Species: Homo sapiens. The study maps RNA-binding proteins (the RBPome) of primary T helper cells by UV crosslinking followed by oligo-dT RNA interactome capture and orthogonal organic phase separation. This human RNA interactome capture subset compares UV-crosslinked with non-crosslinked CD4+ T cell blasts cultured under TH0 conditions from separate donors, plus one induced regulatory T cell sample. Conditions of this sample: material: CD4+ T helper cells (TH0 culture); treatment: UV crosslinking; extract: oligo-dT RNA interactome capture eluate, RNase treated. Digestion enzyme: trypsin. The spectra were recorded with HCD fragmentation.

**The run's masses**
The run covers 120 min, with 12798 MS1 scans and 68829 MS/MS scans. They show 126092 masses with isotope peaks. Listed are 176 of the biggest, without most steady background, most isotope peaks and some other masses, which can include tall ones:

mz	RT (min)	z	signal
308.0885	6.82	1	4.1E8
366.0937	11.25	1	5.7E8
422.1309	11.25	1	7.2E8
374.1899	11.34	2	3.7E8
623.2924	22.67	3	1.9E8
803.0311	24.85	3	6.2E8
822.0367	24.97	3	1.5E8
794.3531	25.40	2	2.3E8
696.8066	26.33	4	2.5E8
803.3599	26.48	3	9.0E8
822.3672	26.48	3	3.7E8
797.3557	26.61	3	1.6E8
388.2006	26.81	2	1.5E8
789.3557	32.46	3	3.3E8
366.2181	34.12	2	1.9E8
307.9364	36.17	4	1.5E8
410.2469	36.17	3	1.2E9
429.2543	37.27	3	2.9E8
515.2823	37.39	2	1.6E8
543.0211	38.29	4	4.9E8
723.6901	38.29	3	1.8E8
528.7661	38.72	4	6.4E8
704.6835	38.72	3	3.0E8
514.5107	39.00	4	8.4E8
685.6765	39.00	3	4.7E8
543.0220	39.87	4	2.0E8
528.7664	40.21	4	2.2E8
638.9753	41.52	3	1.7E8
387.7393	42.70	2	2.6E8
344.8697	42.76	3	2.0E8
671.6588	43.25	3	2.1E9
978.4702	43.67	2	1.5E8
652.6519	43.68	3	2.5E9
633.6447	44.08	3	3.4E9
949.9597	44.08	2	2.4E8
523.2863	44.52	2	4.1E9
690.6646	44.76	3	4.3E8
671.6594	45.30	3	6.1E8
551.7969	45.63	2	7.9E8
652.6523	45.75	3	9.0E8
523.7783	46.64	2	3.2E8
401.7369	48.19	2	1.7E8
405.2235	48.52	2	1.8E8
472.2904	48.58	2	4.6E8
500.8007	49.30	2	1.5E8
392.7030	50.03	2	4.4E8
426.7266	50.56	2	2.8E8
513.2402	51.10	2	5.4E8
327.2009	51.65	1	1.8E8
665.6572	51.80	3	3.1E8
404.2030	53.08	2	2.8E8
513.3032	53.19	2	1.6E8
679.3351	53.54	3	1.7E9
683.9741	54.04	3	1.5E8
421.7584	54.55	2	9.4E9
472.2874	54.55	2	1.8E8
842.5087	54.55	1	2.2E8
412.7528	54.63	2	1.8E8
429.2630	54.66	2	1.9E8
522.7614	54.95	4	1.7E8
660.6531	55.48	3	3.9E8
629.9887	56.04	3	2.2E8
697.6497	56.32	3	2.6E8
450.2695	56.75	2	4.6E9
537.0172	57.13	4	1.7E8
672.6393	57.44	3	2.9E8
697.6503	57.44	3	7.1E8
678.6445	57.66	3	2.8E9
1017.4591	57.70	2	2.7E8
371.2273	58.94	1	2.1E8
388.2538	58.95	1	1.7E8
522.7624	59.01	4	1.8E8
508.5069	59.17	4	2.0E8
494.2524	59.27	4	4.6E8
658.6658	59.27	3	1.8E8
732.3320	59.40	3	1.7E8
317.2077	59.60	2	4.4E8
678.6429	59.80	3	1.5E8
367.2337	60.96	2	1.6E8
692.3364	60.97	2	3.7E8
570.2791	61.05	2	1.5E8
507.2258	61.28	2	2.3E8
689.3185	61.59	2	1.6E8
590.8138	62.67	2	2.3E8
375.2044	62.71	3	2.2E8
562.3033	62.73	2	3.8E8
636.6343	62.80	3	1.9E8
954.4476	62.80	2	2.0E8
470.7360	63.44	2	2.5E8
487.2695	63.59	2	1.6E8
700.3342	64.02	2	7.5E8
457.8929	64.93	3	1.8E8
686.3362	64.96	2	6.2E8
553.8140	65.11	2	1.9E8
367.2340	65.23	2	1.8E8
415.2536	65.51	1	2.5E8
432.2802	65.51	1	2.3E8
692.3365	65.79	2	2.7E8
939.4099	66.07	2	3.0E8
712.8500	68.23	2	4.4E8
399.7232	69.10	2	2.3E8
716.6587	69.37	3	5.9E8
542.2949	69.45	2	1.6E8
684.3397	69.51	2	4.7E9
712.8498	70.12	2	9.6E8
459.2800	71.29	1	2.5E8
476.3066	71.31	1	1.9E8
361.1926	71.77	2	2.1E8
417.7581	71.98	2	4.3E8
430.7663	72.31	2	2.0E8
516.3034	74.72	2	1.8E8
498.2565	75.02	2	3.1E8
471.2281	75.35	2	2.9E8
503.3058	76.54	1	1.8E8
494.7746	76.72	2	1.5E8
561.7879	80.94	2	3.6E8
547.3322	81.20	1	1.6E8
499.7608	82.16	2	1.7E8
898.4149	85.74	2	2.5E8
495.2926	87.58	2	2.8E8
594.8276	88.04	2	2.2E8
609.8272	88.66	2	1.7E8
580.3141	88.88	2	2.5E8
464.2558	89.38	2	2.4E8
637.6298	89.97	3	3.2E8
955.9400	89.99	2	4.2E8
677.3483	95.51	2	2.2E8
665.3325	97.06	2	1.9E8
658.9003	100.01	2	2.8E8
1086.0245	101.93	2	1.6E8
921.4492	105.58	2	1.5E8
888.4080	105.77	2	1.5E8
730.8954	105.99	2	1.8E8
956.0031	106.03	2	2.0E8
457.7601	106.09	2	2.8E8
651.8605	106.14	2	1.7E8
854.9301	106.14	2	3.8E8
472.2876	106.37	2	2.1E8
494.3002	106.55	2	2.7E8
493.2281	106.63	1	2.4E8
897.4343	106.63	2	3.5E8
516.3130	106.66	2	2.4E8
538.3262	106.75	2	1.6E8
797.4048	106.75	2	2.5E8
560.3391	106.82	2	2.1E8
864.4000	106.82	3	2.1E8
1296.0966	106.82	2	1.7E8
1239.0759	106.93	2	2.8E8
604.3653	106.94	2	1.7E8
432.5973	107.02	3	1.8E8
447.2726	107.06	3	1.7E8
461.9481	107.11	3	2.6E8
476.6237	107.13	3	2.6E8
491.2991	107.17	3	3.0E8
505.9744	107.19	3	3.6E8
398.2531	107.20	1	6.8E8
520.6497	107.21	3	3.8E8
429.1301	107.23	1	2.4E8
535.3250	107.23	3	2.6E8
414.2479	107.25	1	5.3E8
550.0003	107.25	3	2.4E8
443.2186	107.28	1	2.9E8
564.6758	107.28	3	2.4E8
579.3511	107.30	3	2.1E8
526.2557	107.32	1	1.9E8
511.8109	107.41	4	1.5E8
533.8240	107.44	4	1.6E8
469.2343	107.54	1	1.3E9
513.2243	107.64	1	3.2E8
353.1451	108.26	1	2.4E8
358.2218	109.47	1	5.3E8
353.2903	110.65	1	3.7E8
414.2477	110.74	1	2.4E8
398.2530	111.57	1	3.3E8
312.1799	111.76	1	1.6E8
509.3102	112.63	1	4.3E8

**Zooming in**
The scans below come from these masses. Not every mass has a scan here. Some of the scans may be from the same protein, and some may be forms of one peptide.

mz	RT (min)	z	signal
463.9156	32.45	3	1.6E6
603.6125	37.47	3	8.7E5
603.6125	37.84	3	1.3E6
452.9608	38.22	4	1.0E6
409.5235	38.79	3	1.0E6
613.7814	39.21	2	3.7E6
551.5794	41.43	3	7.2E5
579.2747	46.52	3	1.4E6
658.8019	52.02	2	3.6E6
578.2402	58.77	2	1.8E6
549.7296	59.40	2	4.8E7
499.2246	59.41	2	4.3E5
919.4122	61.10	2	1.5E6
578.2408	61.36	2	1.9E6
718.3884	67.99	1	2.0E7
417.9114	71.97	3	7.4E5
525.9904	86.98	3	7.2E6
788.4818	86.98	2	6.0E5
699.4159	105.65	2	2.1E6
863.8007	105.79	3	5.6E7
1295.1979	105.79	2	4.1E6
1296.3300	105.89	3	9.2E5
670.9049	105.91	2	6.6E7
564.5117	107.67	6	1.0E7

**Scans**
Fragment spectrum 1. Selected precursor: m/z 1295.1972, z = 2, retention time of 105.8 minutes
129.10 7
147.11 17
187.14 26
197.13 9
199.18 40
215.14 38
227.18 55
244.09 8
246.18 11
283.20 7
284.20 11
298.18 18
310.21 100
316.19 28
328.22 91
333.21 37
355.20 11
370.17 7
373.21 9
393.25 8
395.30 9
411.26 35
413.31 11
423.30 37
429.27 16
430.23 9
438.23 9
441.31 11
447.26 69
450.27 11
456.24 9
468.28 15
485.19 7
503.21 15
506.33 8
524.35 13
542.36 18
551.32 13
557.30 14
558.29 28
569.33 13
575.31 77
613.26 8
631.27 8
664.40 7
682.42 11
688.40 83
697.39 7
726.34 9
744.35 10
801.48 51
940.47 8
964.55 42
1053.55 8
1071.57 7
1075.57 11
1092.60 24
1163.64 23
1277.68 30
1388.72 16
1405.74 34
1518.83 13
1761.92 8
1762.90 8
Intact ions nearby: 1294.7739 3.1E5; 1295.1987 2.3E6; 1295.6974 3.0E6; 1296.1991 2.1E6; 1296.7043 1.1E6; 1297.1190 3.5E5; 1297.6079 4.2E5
Putative peptide: IITITGTQDQIQNAQYLLQNSVK, 0.99
Protein: Heterogeneous nuclear ribonucleoprotein K (HNRNPK, P61978)
Explained peaks:
- y1-H2O, 129.10
- y1, 147.11
- internal IT-CO, 187.14
- internal IT-H2O, 197.13
- a2, 199.18
- internal IT, 215.14
- b2, 227.18
- internal QD, 244.09
- y2, 246.18
- b3-H2O, 310.21
- y3-NH3, 316.19
- b3, 328.22
- y3, 333.21
- internal TITG, 373.21
- a4, 413.31
- b4-H2O, 423.30
- internal ITIT, 429.27
- y4-NH3, 430.23
- b4, 441.31
- y4, 447.26
- b5, 542.36
- y5-H2O, 557.30
- y5-NH3, 558.29
- y5, 575.31
- b7-H2O, 682.42
- y6, 688.40
- y7, 801.48
- y8, 964.55
- b10-H2O, 1053.55
- b10, 1071.57
- y9-NH3, 1075.57
- y9, 1092.60
- y10, 1163.64
- y11, 1277.68
- y12-NH3, 1388.72
- y12, 1405.74
- y13, 1518.83
- y15, 1761.92

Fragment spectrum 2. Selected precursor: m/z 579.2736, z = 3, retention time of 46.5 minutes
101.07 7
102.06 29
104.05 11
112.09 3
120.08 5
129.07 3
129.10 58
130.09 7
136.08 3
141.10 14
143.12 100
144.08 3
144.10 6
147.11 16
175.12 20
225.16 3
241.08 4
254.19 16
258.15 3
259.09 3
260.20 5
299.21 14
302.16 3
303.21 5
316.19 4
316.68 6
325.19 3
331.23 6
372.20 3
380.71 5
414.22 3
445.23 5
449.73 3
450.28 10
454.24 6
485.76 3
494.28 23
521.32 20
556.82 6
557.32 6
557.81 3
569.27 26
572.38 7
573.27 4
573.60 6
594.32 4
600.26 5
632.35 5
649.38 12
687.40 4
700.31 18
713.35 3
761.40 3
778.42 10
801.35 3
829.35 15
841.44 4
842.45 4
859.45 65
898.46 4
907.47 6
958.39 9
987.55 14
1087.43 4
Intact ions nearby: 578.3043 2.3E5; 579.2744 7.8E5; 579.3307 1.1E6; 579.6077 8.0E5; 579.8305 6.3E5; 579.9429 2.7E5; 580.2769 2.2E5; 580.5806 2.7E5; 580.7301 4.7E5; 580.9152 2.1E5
Putative peptide: RPAEDMEEEQAFKR, 0.99
Protein: Heterogeneous nuclear ribonucleoprotein K (HNRNPK, P61978)
Explained peaks:
- Imm-Q, 101.07
- Imm-E, 102.06
- Imm-M, 104.05
- Imm-R-NH3, 112.09
- Imm-F, 120.08
- y1, 175.12
- y2, 303.21
- y5-NH3²⁺, 316.68
- b3, 325.19
- y6-H2O²⁺, 380.71
- y7-H2O²⁺, 445.23
- y3, 450.28
- b4, 454.24
- y4, 521.32
- b5, 569.27
- precursor-H2O³⁺, 573.27
- precursor-NH3³⁺, 573.60
- y5-NH3, 632.35
- y5, 649.38
- b6, 700.31
- y6-NH3, 761.40
- y6, 778.42
- a7, 801.35
- b7, 829.35
- y7, 907.47
- b8, 958.39
- b9, 1087.43

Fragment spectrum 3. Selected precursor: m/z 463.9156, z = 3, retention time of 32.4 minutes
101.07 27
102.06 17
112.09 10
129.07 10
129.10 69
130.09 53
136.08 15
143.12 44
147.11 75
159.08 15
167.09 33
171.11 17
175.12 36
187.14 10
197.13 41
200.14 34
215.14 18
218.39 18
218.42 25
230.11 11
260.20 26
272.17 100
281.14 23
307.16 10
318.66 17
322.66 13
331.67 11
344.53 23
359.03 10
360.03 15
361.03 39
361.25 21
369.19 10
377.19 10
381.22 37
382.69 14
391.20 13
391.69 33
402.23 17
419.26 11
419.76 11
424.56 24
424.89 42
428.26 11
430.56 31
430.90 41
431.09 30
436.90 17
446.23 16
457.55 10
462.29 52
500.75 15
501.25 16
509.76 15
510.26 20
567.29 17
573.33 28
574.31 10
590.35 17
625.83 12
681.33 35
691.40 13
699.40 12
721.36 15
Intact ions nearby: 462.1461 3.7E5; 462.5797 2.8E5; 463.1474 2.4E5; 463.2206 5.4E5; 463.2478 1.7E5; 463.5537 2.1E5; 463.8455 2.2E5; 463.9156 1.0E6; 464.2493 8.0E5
Putative peptide: ELRE(+57.02)NTQTTIK, 0.65
Protein: Heterogeneous nuclear ribonucleoprotein K (HNRNPK, P61978), if the peptide is right
Explained peaks:
- Imm-Q, 101.07
- a1, 102.06
- Imm-R-NH3, 112.09
- y1-H2O, 129.10
- y1-NH3, 130.09
- y1, 147.11
- a2, 215.14
- y2, 260.20
- y3, 361.25
- b3-H2O, 381.22
- b6-H2O²⁺, 391.69
- y4, 462.29
- b4-H2O, 567.29
- y5-NH3, 573.33
- y5, 590.35
- b5-H2O, 681.33
- y6, 691.40

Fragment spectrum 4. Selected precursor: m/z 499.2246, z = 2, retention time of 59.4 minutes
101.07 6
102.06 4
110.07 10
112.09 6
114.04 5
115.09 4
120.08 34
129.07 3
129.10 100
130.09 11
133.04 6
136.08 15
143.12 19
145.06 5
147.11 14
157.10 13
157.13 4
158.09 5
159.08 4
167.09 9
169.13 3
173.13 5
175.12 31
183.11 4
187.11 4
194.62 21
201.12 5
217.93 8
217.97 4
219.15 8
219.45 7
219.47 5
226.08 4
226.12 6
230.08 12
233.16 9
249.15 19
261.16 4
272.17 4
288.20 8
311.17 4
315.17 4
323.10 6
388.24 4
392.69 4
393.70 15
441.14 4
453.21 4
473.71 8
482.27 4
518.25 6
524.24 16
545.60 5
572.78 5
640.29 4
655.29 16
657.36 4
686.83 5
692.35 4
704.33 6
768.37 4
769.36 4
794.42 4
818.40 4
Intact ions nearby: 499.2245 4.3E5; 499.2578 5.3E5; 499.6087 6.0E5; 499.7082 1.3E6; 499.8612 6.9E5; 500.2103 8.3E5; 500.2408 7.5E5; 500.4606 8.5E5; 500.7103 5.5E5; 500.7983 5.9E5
Putative peptide: GGDLMAYDR, 0.99
Protein: Heterogeneous nuclear ribonucleoprotein K (HNRNPK, P61978)
Explained peaks:
- Imm-R-NH3, 112.09
- Imm-Y, 136.08
- y1-NH3, 158.09
- y1, 175.12
- b3, 230.08
- y3, 453.21
- y4, 524.24
- y5, 655.29
- y6, 768.37

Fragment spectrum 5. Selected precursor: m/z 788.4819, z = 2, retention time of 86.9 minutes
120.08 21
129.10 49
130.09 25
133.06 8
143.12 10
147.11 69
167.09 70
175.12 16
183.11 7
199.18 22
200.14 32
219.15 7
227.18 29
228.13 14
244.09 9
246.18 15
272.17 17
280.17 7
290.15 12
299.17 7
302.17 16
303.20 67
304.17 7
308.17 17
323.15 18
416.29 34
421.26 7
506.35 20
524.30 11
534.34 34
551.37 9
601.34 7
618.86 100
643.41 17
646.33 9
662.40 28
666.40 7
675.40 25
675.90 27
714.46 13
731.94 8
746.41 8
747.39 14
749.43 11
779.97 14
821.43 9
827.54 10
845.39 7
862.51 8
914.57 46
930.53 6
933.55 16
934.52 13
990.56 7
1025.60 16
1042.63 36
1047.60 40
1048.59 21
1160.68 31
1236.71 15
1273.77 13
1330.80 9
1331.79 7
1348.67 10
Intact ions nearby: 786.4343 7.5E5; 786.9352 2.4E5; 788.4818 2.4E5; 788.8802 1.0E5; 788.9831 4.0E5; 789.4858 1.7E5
Putative peptide: LLIH(+57.02)QSLAGGIIGVK, 0.90
Protein: Heterogeneous nuclear ribonucleoprotein K (HNRNPK, P61978)
Explained peaks:
- y1-H2O, 129.10
- y1-NH3, 130.09
- y1, 147.11
- a2, 199.18
- b2, 227.18
- internal GGI, 228.13
- y2, 246.18
- internal IH(+57.02)-CO, 280.17
- internal LAGG, 299.17
- y3, 303.20
- internal IH(+57.02), 308.17
- internal H(+57.02)Q, 323.15
- y4, 416.29
- a4, 506.35
- b10²⁺, 524.30
- b4, 534.34
- y12²⁺, 618.86
- y7, 643.41
- b5, 662.40
- y13-H2O²⁺, 666.40
- y13²⁺, 675.40
- y13²⁺ 13C, 675.90
- y8, 714.46
- y14²⁺, 731.94
- b6, 749.43
- precursor-NH3²⁺, 779.97
- y9, 827.54
- b7, 862.51
- y10, 914.57
- b8, 933.55
- b9, 990.56
- y11-NH3, 1025.60
- y11, 1042.63
- b10, 1047.60
- b11, 1160.68
- y12, 1236.71
- b12, 1273.77
- b13, 1330.80
- y13-H2O, 1331.79

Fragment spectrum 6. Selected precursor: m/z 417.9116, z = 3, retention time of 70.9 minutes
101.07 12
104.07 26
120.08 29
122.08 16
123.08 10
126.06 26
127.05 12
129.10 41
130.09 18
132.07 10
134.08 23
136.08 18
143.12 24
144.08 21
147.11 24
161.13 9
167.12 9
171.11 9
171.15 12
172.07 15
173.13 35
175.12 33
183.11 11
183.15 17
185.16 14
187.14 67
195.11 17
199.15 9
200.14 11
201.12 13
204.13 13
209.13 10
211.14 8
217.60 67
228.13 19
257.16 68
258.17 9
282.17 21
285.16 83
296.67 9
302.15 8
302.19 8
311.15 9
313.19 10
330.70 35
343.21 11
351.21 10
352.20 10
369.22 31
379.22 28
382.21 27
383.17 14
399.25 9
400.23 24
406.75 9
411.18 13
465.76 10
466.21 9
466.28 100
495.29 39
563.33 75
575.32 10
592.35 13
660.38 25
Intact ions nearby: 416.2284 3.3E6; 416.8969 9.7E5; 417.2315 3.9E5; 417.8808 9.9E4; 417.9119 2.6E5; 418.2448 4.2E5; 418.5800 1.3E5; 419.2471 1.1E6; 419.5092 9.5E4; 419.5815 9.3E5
Putative peptide: (+57.02)-NLPLPPPPPPR, 0.85
Protein: Heterogeneous nuclear ribonucleoprotein K (HNRNPK, P61978)
Explained peaks:
- a1, 144.08
- internal PP-CO, 167.12
- b1, 172.07
- y1, 175.12
- internal LP-CO, 183.15
- internal PP, 195.11
- internal LP, 211.14
- a2, 257.16
- y5²⁺, 282.17
- b2, 285.16
- y6²⁺, 330.70
- y3-NH3, 352.20
- y3, 369.22
- y7²⁺, 379.22
- b3, 382.21
- y4, 466.28
- b4, 495.29
- y5, 563.33
- b5-NH3, 575.32
- b5, 592.35
- y6, 660.38

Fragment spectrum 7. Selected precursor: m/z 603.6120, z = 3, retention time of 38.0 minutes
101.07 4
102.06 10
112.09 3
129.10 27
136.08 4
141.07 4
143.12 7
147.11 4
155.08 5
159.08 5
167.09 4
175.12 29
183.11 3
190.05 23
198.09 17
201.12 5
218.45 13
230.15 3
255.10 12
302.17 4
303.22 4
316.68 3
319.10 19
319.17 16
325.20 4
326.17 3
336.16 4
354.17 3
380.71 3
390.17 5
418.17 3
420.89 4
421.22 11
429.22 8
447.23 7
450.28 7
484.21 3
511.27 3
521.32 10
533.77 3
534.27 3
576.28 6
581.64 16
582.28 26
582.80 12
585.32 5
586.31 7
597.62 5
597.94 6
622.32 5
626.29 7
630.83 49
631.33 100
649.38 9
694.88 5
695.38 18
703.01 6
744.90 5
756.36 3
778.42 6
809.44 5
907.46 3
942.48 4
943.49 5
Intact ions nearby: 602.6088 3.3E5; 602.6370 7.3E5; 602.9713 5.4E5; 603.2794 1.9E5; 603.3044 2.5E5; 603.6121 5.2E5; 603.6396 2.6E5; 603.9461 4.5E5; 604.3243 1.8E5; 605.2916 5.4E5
Against scan 2, the neutral mass is about 73.02 Da heavier. Shared peaks include scan 2's y1, y2, y3, y4, y5, y6 and y7.
Putative peptide: (+57.02)-RPAEDM(+15.99)EEEQAFKR, 0.55; else RPAE(+57.02)DM(+15.99)EEEQAFKR, 0.15
Protein: Heterogeneous nuclear ribonucleoprotein K (HNRNPK, P61978), if the peptide is right
Explained peaks (first sequence):
- Imm-Q, 101.07
- Imm-E, 102.06
- Imm-R-NH3, 112.09
- y1, 175.12
- y2, 303.22
- y5-NH3²⁺, 316.68
- y5²⁺, 325.20
- y6-H2O²⁺, 380.71
- y3, 450.28
- b4, 511.27
- y4, 521.32
- precursor-CH4SO³⁺, 582.28
- precursor-H2O³⁺, 597.62
- precursor-NH3³⁺, 597.94
- b5, 626.29
- y5, 649.38
- y6, 778.42
- y7, 907.46

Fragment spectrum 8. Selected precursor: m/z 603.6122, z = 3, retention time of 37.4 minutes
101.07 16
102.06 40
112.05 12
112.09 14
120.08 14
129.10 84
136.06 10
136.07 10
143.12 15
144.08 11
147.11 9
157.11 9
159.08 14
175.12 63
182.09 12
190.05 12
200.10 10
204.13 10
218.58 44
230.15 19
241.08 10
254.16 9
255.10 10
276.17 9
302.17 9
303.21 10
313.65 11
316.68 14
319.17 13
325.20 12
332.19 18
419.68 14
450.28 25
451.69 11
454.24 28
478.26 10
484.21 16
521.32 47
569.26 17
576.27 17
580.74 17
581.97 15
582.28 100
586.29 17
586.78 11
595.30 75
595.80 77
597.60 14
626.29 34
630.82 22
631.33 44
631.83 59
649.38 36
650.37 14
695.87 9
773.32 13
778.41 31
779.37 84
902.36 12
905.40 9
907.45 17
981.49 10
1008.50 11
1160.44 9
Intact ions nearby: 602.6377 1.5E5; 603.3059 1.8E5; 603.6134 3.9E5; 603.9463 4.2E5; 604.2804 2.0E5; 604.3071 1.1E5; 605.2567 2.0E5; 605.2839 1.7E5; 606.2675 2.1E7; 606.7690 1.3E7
Against scan 2, the neutral mass is about 73.02 Da heavier. Recurring here: that scan's b4, y1, y2, y3, y4, y5, y6 and y7. Shifted by that mass: that scan's b6 to 773.32, b7 to 902.36, b9 to 1160.44.
Putative peptide: RPAED(+57.02)M(+15.99)EEEQAFKR, 0.65; else RPAE(+57.02)DM(+15.99)EEEQAFKR, 0.05
Protein: Heterogeneous nuclear ribonucleoprotein K (HNRNPK, P61978), if the peptide is right
Explained peaks (first sequence):
- Imm-Q, 101.07
- Imm-E, 102.06
- Imm-R-NH3, 112.09
- Imm-F, 120.08
- y1-H2O, 157.11
- y1, 175.12
- b2, 254.16
- y2, 303.21
- b5²⁺, 313.65
- y5-NH3²⁺, 316.68
- b3, 325.20
- y3, 450.28
- b7²⁺, 451.69
- b4, 454.24
- y4, 521.32
- b9²⁺, 580.74
- precursor-H2O³⁺, 597.60
- b5, 626.29
- y5, 649.38
- b6, 773.32
- y6, 778.41
- b7, 902.36
- y7, 907.45
- b9, 1160.44

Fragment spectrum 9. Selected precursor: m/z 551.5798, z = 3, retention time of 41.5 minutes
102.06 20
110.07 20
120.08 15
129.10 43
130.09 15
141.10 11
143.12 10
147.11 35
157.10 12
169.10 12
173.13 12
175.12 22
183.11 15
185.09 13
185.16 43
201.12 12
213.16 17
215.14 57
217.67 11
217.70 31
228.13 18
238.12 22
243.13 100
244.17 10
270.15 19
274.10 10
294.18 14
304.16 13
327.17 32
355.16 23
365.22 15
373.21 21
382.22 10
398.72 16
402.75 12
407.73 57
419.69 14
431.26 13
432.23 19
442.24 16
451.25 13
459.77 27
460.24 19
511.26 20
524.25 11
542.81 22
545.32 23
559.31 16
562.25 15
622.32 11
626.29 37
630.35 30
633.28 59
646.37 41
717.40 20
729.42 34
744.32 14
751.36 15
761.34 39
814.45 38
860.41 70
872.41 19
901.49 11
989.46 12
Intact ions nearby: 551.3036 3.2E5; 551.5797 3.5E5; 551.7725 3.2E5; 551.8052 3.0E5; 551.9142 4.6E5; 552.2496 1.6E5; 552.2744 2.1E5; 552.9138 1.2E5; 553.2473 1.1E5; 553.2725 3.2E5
Putative peptide: (+57.02)-RPAEDM(+15.99)EEEQAFK, 0.35
Protein: Heterogeneous nuclear ribonucleoprotein K (HNRNPK, P61978), if the peptide is right
Explained peaks:
- Imm-E, 102.06
- Imm-F, 120.08
- y1-H2O, 129.10
- y1-NH3, 130.09
- y1, 147.11
- y3²⁺, 183.11
- y2, 294.18
- y3, 365.22
- b3, 382.22
- b4, 511.26
- y5, 622.32
- b5, 626.29
- y6, 751.36

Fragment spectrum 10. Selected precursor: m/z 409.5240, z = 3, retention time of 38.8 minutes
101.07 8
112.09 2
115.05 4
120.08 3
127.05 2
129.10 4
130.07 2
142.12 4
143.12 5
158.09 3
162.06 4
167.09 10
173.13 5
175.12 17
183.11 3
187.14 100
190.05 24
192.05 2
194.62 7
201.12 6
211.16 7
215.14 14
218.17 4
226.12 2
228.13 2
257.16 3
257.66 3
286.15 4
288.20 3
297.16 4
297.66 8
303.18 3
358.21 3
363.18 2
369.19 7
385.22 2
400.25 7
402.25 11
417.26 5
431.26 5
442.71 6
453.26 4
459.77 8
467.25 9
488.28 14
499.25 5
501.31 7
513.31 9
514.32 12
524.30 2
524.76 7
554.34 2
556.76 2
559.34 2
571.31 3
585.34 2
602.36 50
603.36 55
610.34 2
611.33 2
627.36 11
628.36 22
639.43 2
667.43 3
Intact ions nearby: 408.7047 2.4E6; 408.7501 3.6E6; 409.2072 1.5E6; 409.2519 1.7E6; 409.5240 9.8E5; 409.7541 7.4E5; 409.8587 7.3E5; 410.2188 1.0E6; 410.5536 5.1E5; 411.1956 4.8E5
Putative peptide: GGDLM(+15.99)AYD(+57.02)RR, 0.35
Protein: Heterogeneous nuclear ribonucleoprotein K (HNRNPK, P61978), if the peptide is right
Explained peaks:
- Imm-R-NH3, 112.09
- b2, 115.05
- y1-NH3, 158.09
- y1, 175.12
- y5²⁺, 369.19
- y6²⁺, 442.71
- y7-CH4SO²⁺, 467.25
- y7²⁺, 499.25
- y8-CH4SO²⁺, 524.76
- y8²⁺, 556.76

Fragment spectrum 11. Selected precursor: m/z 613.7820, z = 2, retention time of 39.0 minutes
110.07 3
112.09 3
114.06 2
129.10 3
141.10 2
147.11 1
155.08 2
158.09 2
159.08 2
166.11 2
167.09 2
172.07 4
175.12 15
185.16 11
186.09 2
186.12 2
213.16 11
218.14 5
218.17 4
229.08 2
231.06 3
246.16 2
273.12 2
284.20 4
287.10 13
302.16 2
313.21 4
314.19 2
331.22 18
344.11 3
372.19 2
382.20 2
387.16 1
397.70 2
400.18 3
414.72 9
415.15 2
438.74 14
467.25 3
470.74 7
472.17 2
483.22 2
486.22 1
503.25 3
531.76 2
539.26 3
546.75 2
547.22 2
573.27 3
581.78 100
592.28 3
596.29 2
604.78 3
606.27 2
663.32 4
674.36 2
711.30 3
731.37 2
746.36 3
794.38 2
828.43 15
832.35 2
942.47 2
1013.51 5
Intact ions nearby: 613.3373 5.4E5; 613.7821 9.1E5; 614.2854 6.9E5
Putative peptide: (+57.02)-GGDLM(+15.99)AYDRR, 0.70
Protein: Heterogeneous nuclear ribonucleoprotein K (HNRNPK, P61978), if the peptide is right
Explained peaks:
- Imm-R-NH3, 112.09
- y1-NH3, 158.09
- b2, 172.07
- y1, 175.12
- b3, 287.10
- y2-H2O, 313.21
- y2-NH3, 314.19
- y2, 331.22
- a4, 372.19
- b4, 400.18
- y7-CH4SO²⁺, 438.74
- y7²⁺, 470.74
- b5-CH4SO, 483.22
- b5, 547.22
- precursor-CH4SO²⁺, 581.78
- y4-NH3, 592.28
- precursor-H2O²⁺, 604.78
- y5-NH3, 663.32
- b8-CH4SO, 832.35

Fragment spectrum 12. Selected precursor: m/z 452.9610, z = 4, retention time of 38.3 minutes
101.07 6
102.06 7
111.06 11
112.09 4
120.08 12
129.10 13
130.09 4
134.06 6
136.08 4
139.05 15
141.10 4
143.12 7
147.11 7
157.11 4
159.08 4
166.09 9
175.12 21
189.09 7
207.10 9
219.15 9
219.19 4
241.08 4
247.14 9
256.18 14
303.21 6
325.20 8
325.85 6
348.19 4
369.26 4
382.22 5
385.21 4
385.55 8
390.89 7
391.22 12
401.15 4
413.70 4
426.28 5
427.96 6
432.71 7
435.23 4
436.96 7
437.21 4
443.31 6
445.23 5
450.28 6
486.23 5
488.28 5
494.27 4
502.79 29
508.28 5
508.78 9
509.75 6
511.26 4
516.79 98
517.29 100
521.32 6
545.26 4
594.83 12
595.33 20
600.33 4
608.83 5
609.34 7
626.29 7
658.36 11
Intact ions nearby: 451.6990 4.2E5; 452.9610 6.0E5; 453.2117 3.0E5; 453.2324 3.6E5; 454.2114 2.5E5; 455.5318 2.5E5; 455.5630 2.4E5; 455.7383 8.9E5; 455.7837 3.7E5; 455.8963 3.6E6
Putative peptide: (+57.02)-RPAEDM(+15.99)EEEQAFKR, 0.30; else RPAE(+57.02)DM(+15.99)EEEQAFKR, 0.05
Protein: Heterogeneous nuclear ribonucleoprotein K (HNRNPK, P61978), if the peptide is right
Explained peaks (first sequence):
- Imm-Q, 101.07
- Imm-E, 102.06
- Imm-R-NH3, 112.09
- Imm-F, 120.08
- y1-H2O, 157.11
- y1, 175.12
- y2, 303.21
- y5²⁺, 325.20
- b3, 382.22
- precursor-CH4SO⁴⁺, 436.96
- precursor-CH4SO⁴⁺ 13C, 437.21
- y7-H2O²⁺, 445.23
- y3, 450.28
- y8-H2O²⁺, 509.75
- b4, 511.26
- y4, 521.32
- b5, 626.29

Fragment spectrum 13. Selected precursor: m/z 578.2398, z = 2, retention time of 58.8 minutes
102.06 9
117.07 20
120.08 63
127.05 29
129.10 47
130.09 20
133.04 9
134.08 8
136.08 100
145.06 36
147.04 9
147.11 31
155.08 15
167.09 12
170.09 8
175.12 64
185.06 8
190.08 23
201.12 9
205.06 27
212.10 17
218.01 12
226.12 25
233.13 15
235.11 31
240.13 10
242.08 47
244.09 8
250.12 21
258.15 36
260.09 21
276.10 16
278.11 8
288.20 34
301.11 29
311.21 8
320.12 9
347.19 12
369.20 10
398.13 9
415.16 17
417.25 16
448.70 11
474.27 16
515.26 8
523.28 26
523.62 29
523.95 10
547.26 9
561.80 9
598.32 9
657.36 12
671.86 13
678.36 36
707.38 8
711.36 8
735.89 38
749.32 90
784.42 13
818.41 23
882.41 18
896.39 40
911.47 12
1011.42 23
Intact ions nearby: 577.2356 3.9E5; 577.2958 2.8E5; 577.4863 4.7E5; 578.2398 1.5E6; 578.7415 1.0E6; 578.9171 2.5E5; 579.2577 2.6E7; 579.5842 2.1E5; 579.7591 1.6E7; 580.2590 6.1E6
Putative peptide: GSDFD(+57.02)C(+57.02)ELR, 0.40; else GSDFDC(+57.02)E(+57.02)LR, 0.35
Protein: Heterogeneous nuclear ribonucleoprotein K (HNRNPK, P61978), if the peptide is right
Explained peaks (first sequence):
- Imm-E, 102.06
- a2, 117.07
- Imm-F, 120.08
- b2-H2O, 127.05
- Imm-C(cam), 133.04
- b2, 145.06
- y1, 175.12
- b3-H2O, 242.08
- b3, 260.09
- y2, 288.20
- y3, 417.25
- y6²⁺, 448.70
- y5, 749.32
- y6, 896.39
- y7, 1011.42

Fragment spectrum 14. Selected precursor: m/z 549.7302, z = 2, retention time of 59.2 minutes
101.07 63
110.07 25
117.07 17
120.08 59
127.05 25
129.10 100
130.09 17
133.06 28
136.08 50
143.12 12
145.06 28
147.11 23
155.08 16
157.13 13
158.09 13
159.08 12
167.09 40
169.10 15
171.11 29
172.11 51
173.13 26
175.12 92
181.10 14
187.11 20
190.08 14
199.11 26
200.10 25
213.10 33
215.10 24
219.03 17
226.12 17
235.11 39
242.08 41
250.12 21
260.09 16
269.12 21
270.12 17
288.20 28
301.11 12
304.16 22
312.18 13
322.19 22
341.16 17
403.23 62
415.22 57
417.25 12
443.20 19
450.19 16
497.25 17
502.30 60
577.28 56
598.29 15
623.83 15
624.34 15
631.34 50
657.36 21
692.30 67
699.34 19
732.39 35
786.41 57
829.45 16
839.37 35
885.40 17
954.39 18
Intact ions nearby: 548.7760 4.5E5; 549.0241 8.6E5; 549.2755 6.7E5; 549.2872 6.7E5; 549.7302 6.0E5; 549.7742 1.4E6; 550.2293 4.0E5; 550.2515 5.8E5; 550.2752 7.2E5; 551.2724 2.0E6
Putative peptide: GSDFDC(+57.02)ELR, 0.99
Protein: Heterogeneous nuclear ribonucleoprotein K (HNRNPK, P61978)
Explained peaks:
- a2, 117.07
- Imm-F, 120.08
- b2-H2O, 127.05
- b2, 145.06
- y1-NH3, 158.09
- y1, 175.12
- b3-H2O, 242.08
- b3, 260.09
- y2, 288.20
- y3, 417.25
- y4, 577.28
- y5, 692.30
- y6, 839.37
- y7, 954.39

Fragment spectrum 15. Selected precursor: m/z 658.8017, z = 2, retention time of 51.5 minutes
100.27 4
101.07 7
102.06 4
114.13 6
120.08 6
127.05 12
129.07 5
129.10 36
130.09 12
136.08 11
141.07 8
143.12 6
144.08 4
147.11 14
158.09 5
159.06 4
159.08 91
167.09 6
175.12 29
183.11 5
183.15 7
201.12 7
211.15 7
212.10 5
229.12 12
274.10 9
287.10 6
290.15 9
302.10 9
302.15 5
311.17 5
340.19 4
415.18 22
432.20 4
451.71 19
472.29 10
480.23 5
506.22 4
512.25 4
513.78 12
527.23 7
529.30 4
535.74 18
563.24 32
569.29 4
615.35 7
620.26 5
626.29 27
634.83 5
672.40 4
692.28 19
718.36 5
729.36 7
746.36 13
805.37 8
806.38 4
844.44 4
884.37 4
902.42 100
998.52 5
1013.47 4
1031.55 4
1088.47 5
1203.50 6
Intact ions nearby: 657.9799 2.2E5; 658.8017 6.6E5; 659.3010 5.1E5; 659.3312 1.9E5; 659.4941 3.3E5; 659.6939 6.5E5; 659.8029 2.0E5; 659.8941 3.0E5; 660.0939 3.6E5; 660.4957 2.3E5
Putative peptide: IDE(+57.02)PLEGSEDR, 0.90
Protein: Heterogeneous nuclear ribonucleoprotein K (HNRNPK, P61978)
Explained peaks:
- Imm-E, 102.06
- y1-NH3, 158.09
- y1, 175.12
- a2, 201.12
- b2, 229.12
- internal EGS, 274.10
- y2, 290.15
- internal PLE, 340.19
- b3, 415.18
- y8²⁺, 451.71
- y4, 506.22
- y9-H2O²⁺, 535.74
- y5, 563.24
- y6, 692.28
- y7, 805.37
- y8, 902.42
- y9, 1088.47
- y10, 1203.50

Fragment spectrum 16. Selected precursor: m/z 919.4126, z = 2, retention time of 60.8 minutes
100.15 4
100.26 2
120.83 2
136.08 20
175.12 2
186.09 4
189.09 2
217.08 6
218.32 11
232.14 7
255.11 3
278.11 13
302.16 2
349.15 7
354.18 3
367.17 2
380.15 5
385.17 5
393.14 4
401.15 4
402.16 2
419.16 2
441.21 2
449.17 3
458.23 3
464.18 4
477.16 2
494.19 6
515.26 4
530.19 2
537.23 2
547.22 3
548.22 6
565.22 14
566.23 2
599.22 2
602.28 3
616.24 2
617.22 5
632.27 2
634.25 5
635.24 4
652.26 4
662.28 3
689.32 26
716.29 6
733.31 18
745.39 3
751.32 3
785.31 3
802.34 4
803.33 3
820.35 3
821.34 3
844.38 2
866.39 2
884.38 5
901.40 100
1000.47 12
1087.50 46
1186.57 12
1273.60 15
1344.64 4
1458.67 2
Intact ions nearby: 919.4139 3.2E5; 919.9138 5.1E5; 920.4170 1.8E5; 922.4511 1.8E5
Putative peptide: TDYNASVSVPDSSGPE(+57.02)R, 0.70
Protein: Heterogeneous nuclear ribonucleoprotein K (HNRNPK, P61978), if the peptide is right
Explained peaks:
- Imm-Y, 136.08
- y1, 175.12
- internal NA, 186.09
- a2, 189.09
- b2, 217.08
- internal YN, 278.11
- internal YNA, 349.15
- b3, 380.15
- internal DYN, 393.14
- y3-NH3, 441.21
- y3, 458.23
- internal DYNA, 464.18
- b4-NH3, 477.16
- b4, 494.19
- y4, 515.26
- a5, 537.23
- b5-H2O, 547.22
- b5, 565.22
- y5, 602.28
- b6-H2O, 634.25
- b6-NH3, 635.24
- b6, 652.26
- y6, 689.32
- b7-H2O, 733.31
- b7, 751.32
- b8-H2O, 820.35
- b8-NH3, 821.34
- y8-NH3, 884.38
- y8, 901.40
- y9, 1000.47
- y10, 1087.50
- y11, 1186.57
- y12, 1273.60
- y13, 1344.64
- y14, 1458.67

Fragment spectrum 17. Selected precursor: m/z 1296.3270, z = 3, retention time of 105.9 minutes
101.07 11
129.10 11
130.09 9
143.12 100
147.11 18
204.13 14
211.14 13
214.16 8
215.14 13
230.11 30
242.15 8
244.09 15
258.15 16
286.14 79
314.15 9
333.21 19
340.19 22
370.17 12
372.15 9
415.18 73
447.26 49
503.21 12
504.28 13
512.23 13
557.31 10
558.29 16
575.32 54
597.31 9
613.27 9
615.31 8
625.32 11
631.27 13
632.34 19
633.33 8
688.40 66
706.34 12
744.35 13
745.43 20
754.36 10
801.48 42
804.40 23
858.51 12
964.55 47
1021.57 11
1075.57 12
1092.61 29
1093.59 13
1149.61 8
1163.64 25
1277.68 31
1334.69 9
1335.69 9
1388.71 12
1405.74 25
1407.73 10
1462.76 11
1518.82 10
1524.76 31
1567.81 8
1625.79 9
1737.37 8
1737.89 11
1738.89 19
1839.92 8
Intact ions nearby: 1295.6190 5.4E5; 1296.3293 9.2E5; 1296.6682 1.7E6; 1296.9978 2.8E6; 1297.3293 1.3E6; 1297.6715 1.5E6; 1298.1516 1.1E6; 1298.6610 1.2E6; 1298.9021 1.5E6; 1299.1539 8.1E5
Compared with scan 1, the neutral mass is about 1297.58 Da heavier. Shared peaks include scan 1's y6, y7, y8, y9, y10, y11, y12 and y13. Shifted by that mass: scan 1's b2 to 1524.76 (b13 here), b3 to 1625.79 (b14 here), b4 to 1738.89 (b15 here), b5 to 1839.92 (b16 here).
Putative peptide: (+57.02)-IDEPLEGSEDRIITITGTQDQIQNAQYLLQNSVK, 0.65; else ID(+57.02)EPLEGSEDRIITITGTQDQIQNAQYLLQNSVK, 0.05
Protein: Heterogeneous nuclear ribonucleoprotein K (HNRNPK, P61978), if the peptide is right
Explained peaks (first sequence):
- Imm-Q, 101.07
- y1-H2O, 129.10
- y1-NH3, 130.09
- a1, 143.12
- y1, 147.11
- internal PL, 211.14
- internal QI-CO, 214.16
- internal IT, 215.14
- internal TQ, 230.11
- internal QI, 242.15
- internal QD, 244.09
- a2, 258.15
- b2, 286.14
- internal QNA, 314.15
- y3, 333.21
- internal EPL, 340.19
- internal QDQ, 372.15
- b3, 415.18
- y4, 447.26
- b4, 512.23
- y5-H2O, 557.31
- y5-NH3, 558.29
- y5, 575.32
- b5, 625.32
- y6, 688.40
- b12²⁺, 706.34
- b6, 754.36
- y7, 801.48
- b14-H2O²⁺, 804.40
- y8, 964.55
- y9-NH3, 1075.57
- y9, 1092.61
- y10, 1163.64
- y11, 1277.68
- y12-NH3, 1388.71
- y12, 1405.74
- y13, 1518.82
- b13, 1524.76
- b14, 1625.79
- b15, 1738.89
- b16, 1839.92

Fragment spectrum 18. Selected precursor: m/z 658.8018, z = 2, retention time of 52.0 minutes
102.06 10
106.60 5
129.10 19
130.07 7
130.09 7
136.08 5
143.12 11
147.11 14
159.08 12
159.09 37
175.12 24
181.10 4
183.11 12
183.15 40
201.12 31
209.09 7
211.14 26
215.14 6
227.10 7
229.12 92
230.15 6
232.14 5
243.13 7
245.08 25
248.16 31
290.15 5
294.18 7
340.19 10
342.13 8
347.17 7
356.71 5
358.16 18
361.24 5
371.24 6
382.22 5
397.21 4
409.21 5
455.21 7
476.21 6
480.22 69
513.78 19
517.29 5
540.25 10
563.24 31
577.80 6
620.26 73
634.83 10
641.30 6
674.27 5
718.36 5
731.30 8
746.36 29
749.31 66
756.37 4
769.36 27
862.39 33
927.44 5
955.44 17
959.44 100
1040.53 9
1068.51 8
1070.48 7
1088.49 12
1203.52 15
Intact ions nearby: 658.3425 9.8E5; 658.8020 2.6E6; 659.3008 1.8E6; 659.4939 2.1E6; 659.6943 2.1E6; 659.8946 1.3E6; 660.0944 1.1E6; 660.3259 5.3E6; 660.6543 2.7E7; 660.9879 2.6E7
Putative peptide: IDEPLEGSED(+57.02)R, 0.35; else IDEPLEGSE(+57.02)DR, 0.35
Protein: Heterogeneous nuclear ribonucleoprotein K (HNRNPK, P61978), if the peptide is right
Explained peaks (first sequence):
- Imm-E, 102.06
- y1, 175.12
- internal PL-CO, 183.15
- a2, 201.12
- internal EP-H2O, 209.09
- internal PL, 211.14
- internal LE-CO, 215.14
- internal EP, 227.10
- b2, 229.12
- internal LE, 243.13
- internal DE, 245.08
- internal EPL, 340.19
- internal DEP, 342.13
- y2, 347.17
- b3, 358.16
- internal PLEG, 397.21
- b4, 455.21
- y3, 476.21
- y8²⁺, 480.22
- y4, 563.24
- y5, 620.26
- y6-H2O, 731.30
- y6, 749.31
- y7, 862.39
- y8, 959.44
- y9-H2O, 1070.48
- y9, 1088.49
- y10, 1203.52

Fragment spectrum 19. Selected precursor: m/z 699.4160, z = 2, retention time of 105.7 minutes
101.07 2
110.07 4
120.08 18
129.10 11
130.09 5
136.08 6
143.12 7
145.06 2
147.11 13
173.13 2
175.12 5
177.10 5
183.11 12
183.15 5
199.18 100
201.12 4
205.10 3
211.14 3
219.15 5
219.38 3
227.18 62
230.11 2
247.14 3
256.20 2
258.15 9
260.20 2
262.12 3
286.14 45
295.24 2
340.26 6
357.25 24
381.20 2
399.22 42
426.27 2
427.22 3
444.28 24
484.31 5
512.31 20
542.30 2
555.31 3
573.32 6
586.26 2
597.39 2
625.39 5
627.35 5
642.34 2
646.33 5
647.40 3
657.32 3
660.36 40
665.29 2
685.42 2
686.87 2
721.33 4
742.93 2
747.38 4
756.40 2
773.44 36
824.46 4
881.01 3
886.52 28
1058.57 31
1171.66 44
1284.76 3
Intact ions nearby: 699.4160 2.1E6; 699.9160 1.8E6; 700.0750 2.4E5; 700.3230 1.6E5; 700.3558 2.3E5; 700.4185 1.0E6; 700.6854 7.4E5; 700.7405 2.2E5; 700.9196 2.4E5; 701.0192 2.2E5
Putative peptide: IILD(+57.02)LISESPIK, 0.90
Protein: Heterogeneous nuclear ribonucleoprotein K (HNRNPK, P61978)
Explained peaks:
- y1-H2O, 129.10
- y1-NH3, 130.09
- y1, 147.11
- internal IS-CO, 173.13
- internal IS-H2O, 183.11
- internal PI-CO, 183.15
- a2, 199.18
- internal IS, 201.12
- internal PI, 211.14
- b2, 227.18
- internal LD(+57.02)-CO, 258.15
- y2, 260.20
- internal LD(+57.02), 286.14
- b3, 340.26
- y3, 357.25
- internal ILD(+57.02), 399.22
- y4-H2O, 426.27
- internal ESPI, 427.22
- y4, 444.28
- a4, 484.31
- b4, 512.31
- y5-H2O, 555.31
- y5, 573.32
- a5, 597.39
- b5, 625.39
- y6-H2O, 642.34
- y6, 660.36
- y7, 773.44
- y8, 886.52
- y9, 1058.57
- y10, 1171.66

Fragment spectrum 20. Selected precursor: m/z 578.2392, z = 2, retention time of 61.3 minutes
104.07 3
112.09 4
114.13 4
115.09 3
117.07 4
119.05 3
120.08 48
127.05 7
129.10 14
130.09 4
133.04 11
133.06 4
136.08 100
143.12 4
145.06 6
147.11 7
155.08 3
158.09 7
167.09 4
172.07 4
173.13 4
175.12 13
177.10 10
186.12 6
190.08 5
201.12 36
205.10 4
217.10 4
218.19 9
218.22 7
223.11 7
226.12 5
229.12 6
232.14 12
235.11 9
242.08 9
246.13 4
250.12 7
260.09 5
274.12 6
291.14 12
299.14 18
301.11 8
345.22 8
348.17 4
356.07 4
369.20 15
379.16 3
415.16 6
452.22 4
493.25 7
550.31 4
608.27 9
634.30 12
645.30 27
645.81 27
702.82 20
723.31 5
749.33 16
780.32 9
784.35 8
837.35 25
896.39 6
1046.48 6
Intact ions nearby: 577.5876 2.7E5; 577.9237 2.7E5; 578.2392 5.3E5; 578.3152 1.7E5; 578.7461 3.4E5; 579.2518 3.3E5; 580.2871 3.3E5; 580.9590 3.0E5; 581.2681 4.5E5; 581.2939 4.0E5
Putative peptide: GSDFDC(+57.02)E(+57.02)LR, 0.50
Protein: Heterogeneous nuclear ribonucleoprotein K (HNRNPK, P61978), if the peptide is right
Explained peaks:
- Imm-R-NH3, 112.09
- a2, 117.07
- Imm-F, 120.08
- b2-H2O, 127.05
- Imm-C(cam), 133.04
- b2, 145.06
- y1-NH3, 158.09
- y1, 175.12
- b3-H2O, 242.08
- b3, 260.09
- y4, 634.30
- y5, 749.33
- y6, 896.39

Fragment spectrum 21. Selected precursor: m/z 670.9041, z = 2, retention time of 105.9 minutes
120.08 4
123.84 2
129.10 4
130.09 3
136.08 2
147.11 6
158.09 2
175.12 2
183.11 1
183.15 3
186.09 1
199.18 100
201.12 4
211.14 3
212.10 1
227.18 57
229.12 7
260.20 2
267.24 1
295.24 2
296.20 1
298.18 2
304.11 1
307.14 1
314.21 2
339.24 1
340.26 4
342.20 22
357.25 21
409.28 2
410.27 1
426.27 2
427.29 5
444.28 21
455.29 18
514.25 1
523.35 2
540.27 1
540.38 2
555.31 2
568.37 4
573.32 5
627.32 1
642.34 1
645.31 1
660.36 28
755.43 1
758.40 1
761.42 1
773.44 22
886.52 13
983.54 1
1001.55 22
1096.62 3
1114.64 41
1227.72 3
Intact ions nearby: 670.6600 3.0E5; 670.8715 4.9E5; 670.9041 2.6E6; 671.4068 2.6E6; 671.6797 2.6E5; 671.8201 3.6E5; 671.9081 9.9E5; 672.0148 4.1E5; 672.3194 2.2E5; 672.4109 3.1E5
Against scan 19, the neutral mass is about 57.02 Da lighter. Recurring here: scan 19's y1, y2, y3, y4, y5, y6, y7 and y8. Shifted by that mass: that scan's b4 to 455.29, b5 to 568.37, y9 to 1001.55, y10 to 1114.64.
Putative peptide: IILDLISESPIK, 0.99
Protein: Heterogeneous nuclear ribonucleoprotein K (HNRNPK, P61978)
Explained peaks:
- y1-H2O, 129.10
- y1-NH3, 130.09
- y1, 147.11
- internal IS-H2O, 183.11
- internal PI-CO, 183.15
- a2, 199.18
- internal IS, 201.12
- internal PI, 211.14
- b2, 227.18
- internal LD, 229.12
- y2, 260.20
- internal LIS-H2O, 296.20
- internal SPI, 298.18
- internal SES, 304.11
- internal LIS, 314.21
- y3-H2O, 339.24
- b3, 340.26
- internal ILD, 342.20
- y3, 357.25
- y4-H2O, 426.27
- a4, 427.29
- y4, 444.28
- b4, 455.29
- a5, 540.38
- y5-H2O, 555.31
- b5, 568.37
- y5, 573.32
- y6-H2O, 642.34
- y6, 660.36
- y7-H2O, 755.43
- y7, 773.44
- y8, 886.52
- y9-H2O, 983.54
- y9, 1001.55
- y10-H2O, 1096.62
- y10, 1114.64
- y11, 1227.72

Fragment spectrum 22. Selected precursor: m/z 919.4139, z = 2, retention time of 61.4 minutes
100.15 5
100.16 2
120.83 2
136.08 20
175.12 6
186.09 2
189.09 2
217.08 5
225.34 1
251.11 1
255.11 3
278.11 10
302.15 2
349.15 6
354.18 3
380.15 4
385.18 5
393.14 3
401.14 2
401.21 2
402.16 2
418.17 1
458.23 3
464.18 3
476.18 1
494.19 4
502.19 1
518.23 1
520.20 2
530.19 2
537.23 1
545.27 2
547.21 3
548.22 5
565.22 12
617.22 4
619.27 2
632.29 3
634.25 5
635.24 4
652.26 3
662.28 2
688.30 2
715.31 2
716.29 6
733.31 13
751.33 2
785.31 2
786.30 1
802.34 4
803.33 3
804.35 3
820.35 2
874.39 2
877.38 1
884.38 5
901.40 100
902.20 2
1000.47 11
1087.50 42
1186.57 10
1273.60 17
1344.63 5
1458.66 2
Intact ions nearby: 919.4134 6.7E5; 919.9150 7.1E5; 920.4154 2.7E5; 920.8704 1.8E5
Putative peptide: TDYNASVSVPD(+57.02)SSGPER, 0.90
Protein: Heterogeneous nuclear ribonucleoprotein K (HNRNPK, P61978)
Explained peaks:
- Imm-Y, 136.08
- y1, 175.12
- internal NA, 186.09
- a2, 189.09
- b2, 217.08
- internal YN, 278.11
- internal YNA, 349.15
- b3, 380.15
- internal DYN, 393.14
- y3, 401.21
- y4, 458.23
- internal DYNA, 464.18
- b4-H2O, 476.18
- b4, 494.19
- a5, 537.23
- y5, 545.27
- b5-H2O, 547.21
- b5, 565.22
- y6, 632.29
- b6-H2O, 634.25
- b6, 652.26
- b7-H2O, 733.31
- b7, 751.33
- y7, 804.35
- b8-H2O, 820.35
- y8-NH3, 884.38
- y8, 901.40
- y9, 1000.47
- y10, 1087.50
- y11, 1186.57
- y12, 1273.60
- y13, 1344.63

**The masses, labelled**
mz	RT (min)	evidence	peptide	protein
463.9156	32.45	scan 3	ELRE(+57.02)NTQTTIK (uncertain)	HNRNPK, if the peptide is right
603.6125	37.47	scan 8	RPAED(+57.02)M(+15.99)EEEQAFKR (uncertain)	HNRNPK, if the peptide is right
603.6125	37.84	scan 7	(+57.02)-RPAEDM(+15.99)EEEQAFKR (uncertain)	HNRNPK, if the peptide is right
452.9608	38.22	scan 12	(+57.02)-RPAEDM(+15.99)EEEQAFKR (only a guess)	HNRNPK, if the peptide is right
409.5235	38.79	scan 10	GGDLM(+15.99)AYD(+57.02)RR (only a guess)	HNRNPK, if the peptide is right
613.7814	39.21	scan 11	(+57.02)-GGDLM(+15.99)AYDRR (uncertain)	HNRNPK, if the peptide is right
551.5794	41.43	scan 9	(+57.02)-RPAEDM(+15.99)EEEQAFK (only a guess)	HNRNPK, if the peptide is right
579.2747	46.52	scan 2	RPAEDMEEEQAFKR	HNRNPK
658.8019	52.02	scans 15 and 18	IDE(+57.02)PLEGSEDR	HNRNPK
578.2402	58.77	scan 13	GSDFD(+57.02)C(+57.02)ELR (only a guess)	HNRNPK, if the peptide is right
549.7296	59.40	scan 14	GSDFDC(+57.02)ELR	HNRNPK
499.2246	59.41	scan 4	GGDLMAYDR	HNRNPK
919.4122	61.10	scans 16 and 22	TDYNASVSVPD(+57.02)SSGPER	HNRNPK
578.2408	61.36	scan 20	GSDFDC(+57.02)E(+57.02)LR (only a guess)	HNRNPK, if the peptide is right
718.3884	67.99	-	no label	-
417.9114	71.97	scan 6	(+57.02)-NLPLPPPPPPR	HNRNPK
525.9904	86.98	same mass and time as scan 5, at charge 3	LLIH(+57.02)QSLAGGIIGVK	HNRNPK
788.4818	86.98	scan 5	LLIH(+57.02)QSLAGGIIGVK	HNRNPK
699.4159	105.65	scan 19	IILD(+57.02)LISESPIK	HNRNPK
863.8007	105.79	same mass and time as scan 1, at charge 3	IITITGTQDQIQNAQYLLQNSVK	HNRNPK
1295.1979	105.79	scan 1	IITITGTQDQIQNAQYLLQNSVK	HNRNPK
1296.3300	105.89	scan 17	(+57.02)-IDEPLEGSEDRIITITGTQDQIQNAQYLLQNSVK (uncertain)	HNRNPK, if the peptide is right
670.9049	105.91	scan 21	IILDLISESPIK	HNRNPK
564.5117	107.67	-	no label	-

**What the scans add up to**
- Scans 1, 2, 4, 5, 6, 14, 15, 19, 21 and 22: 9 peptides of Heterogeneous nuclear ribonucleoprotein K (HNRNPK, P61978). These scans cover residues 22-35, 70-86, 140-163, 208-219, 306-325 and 423-456 of its 463 residues. Scans 3, 7, 8, 9, 10, 11, 12, 13, 16, 17, 18 and 20 may belong here too.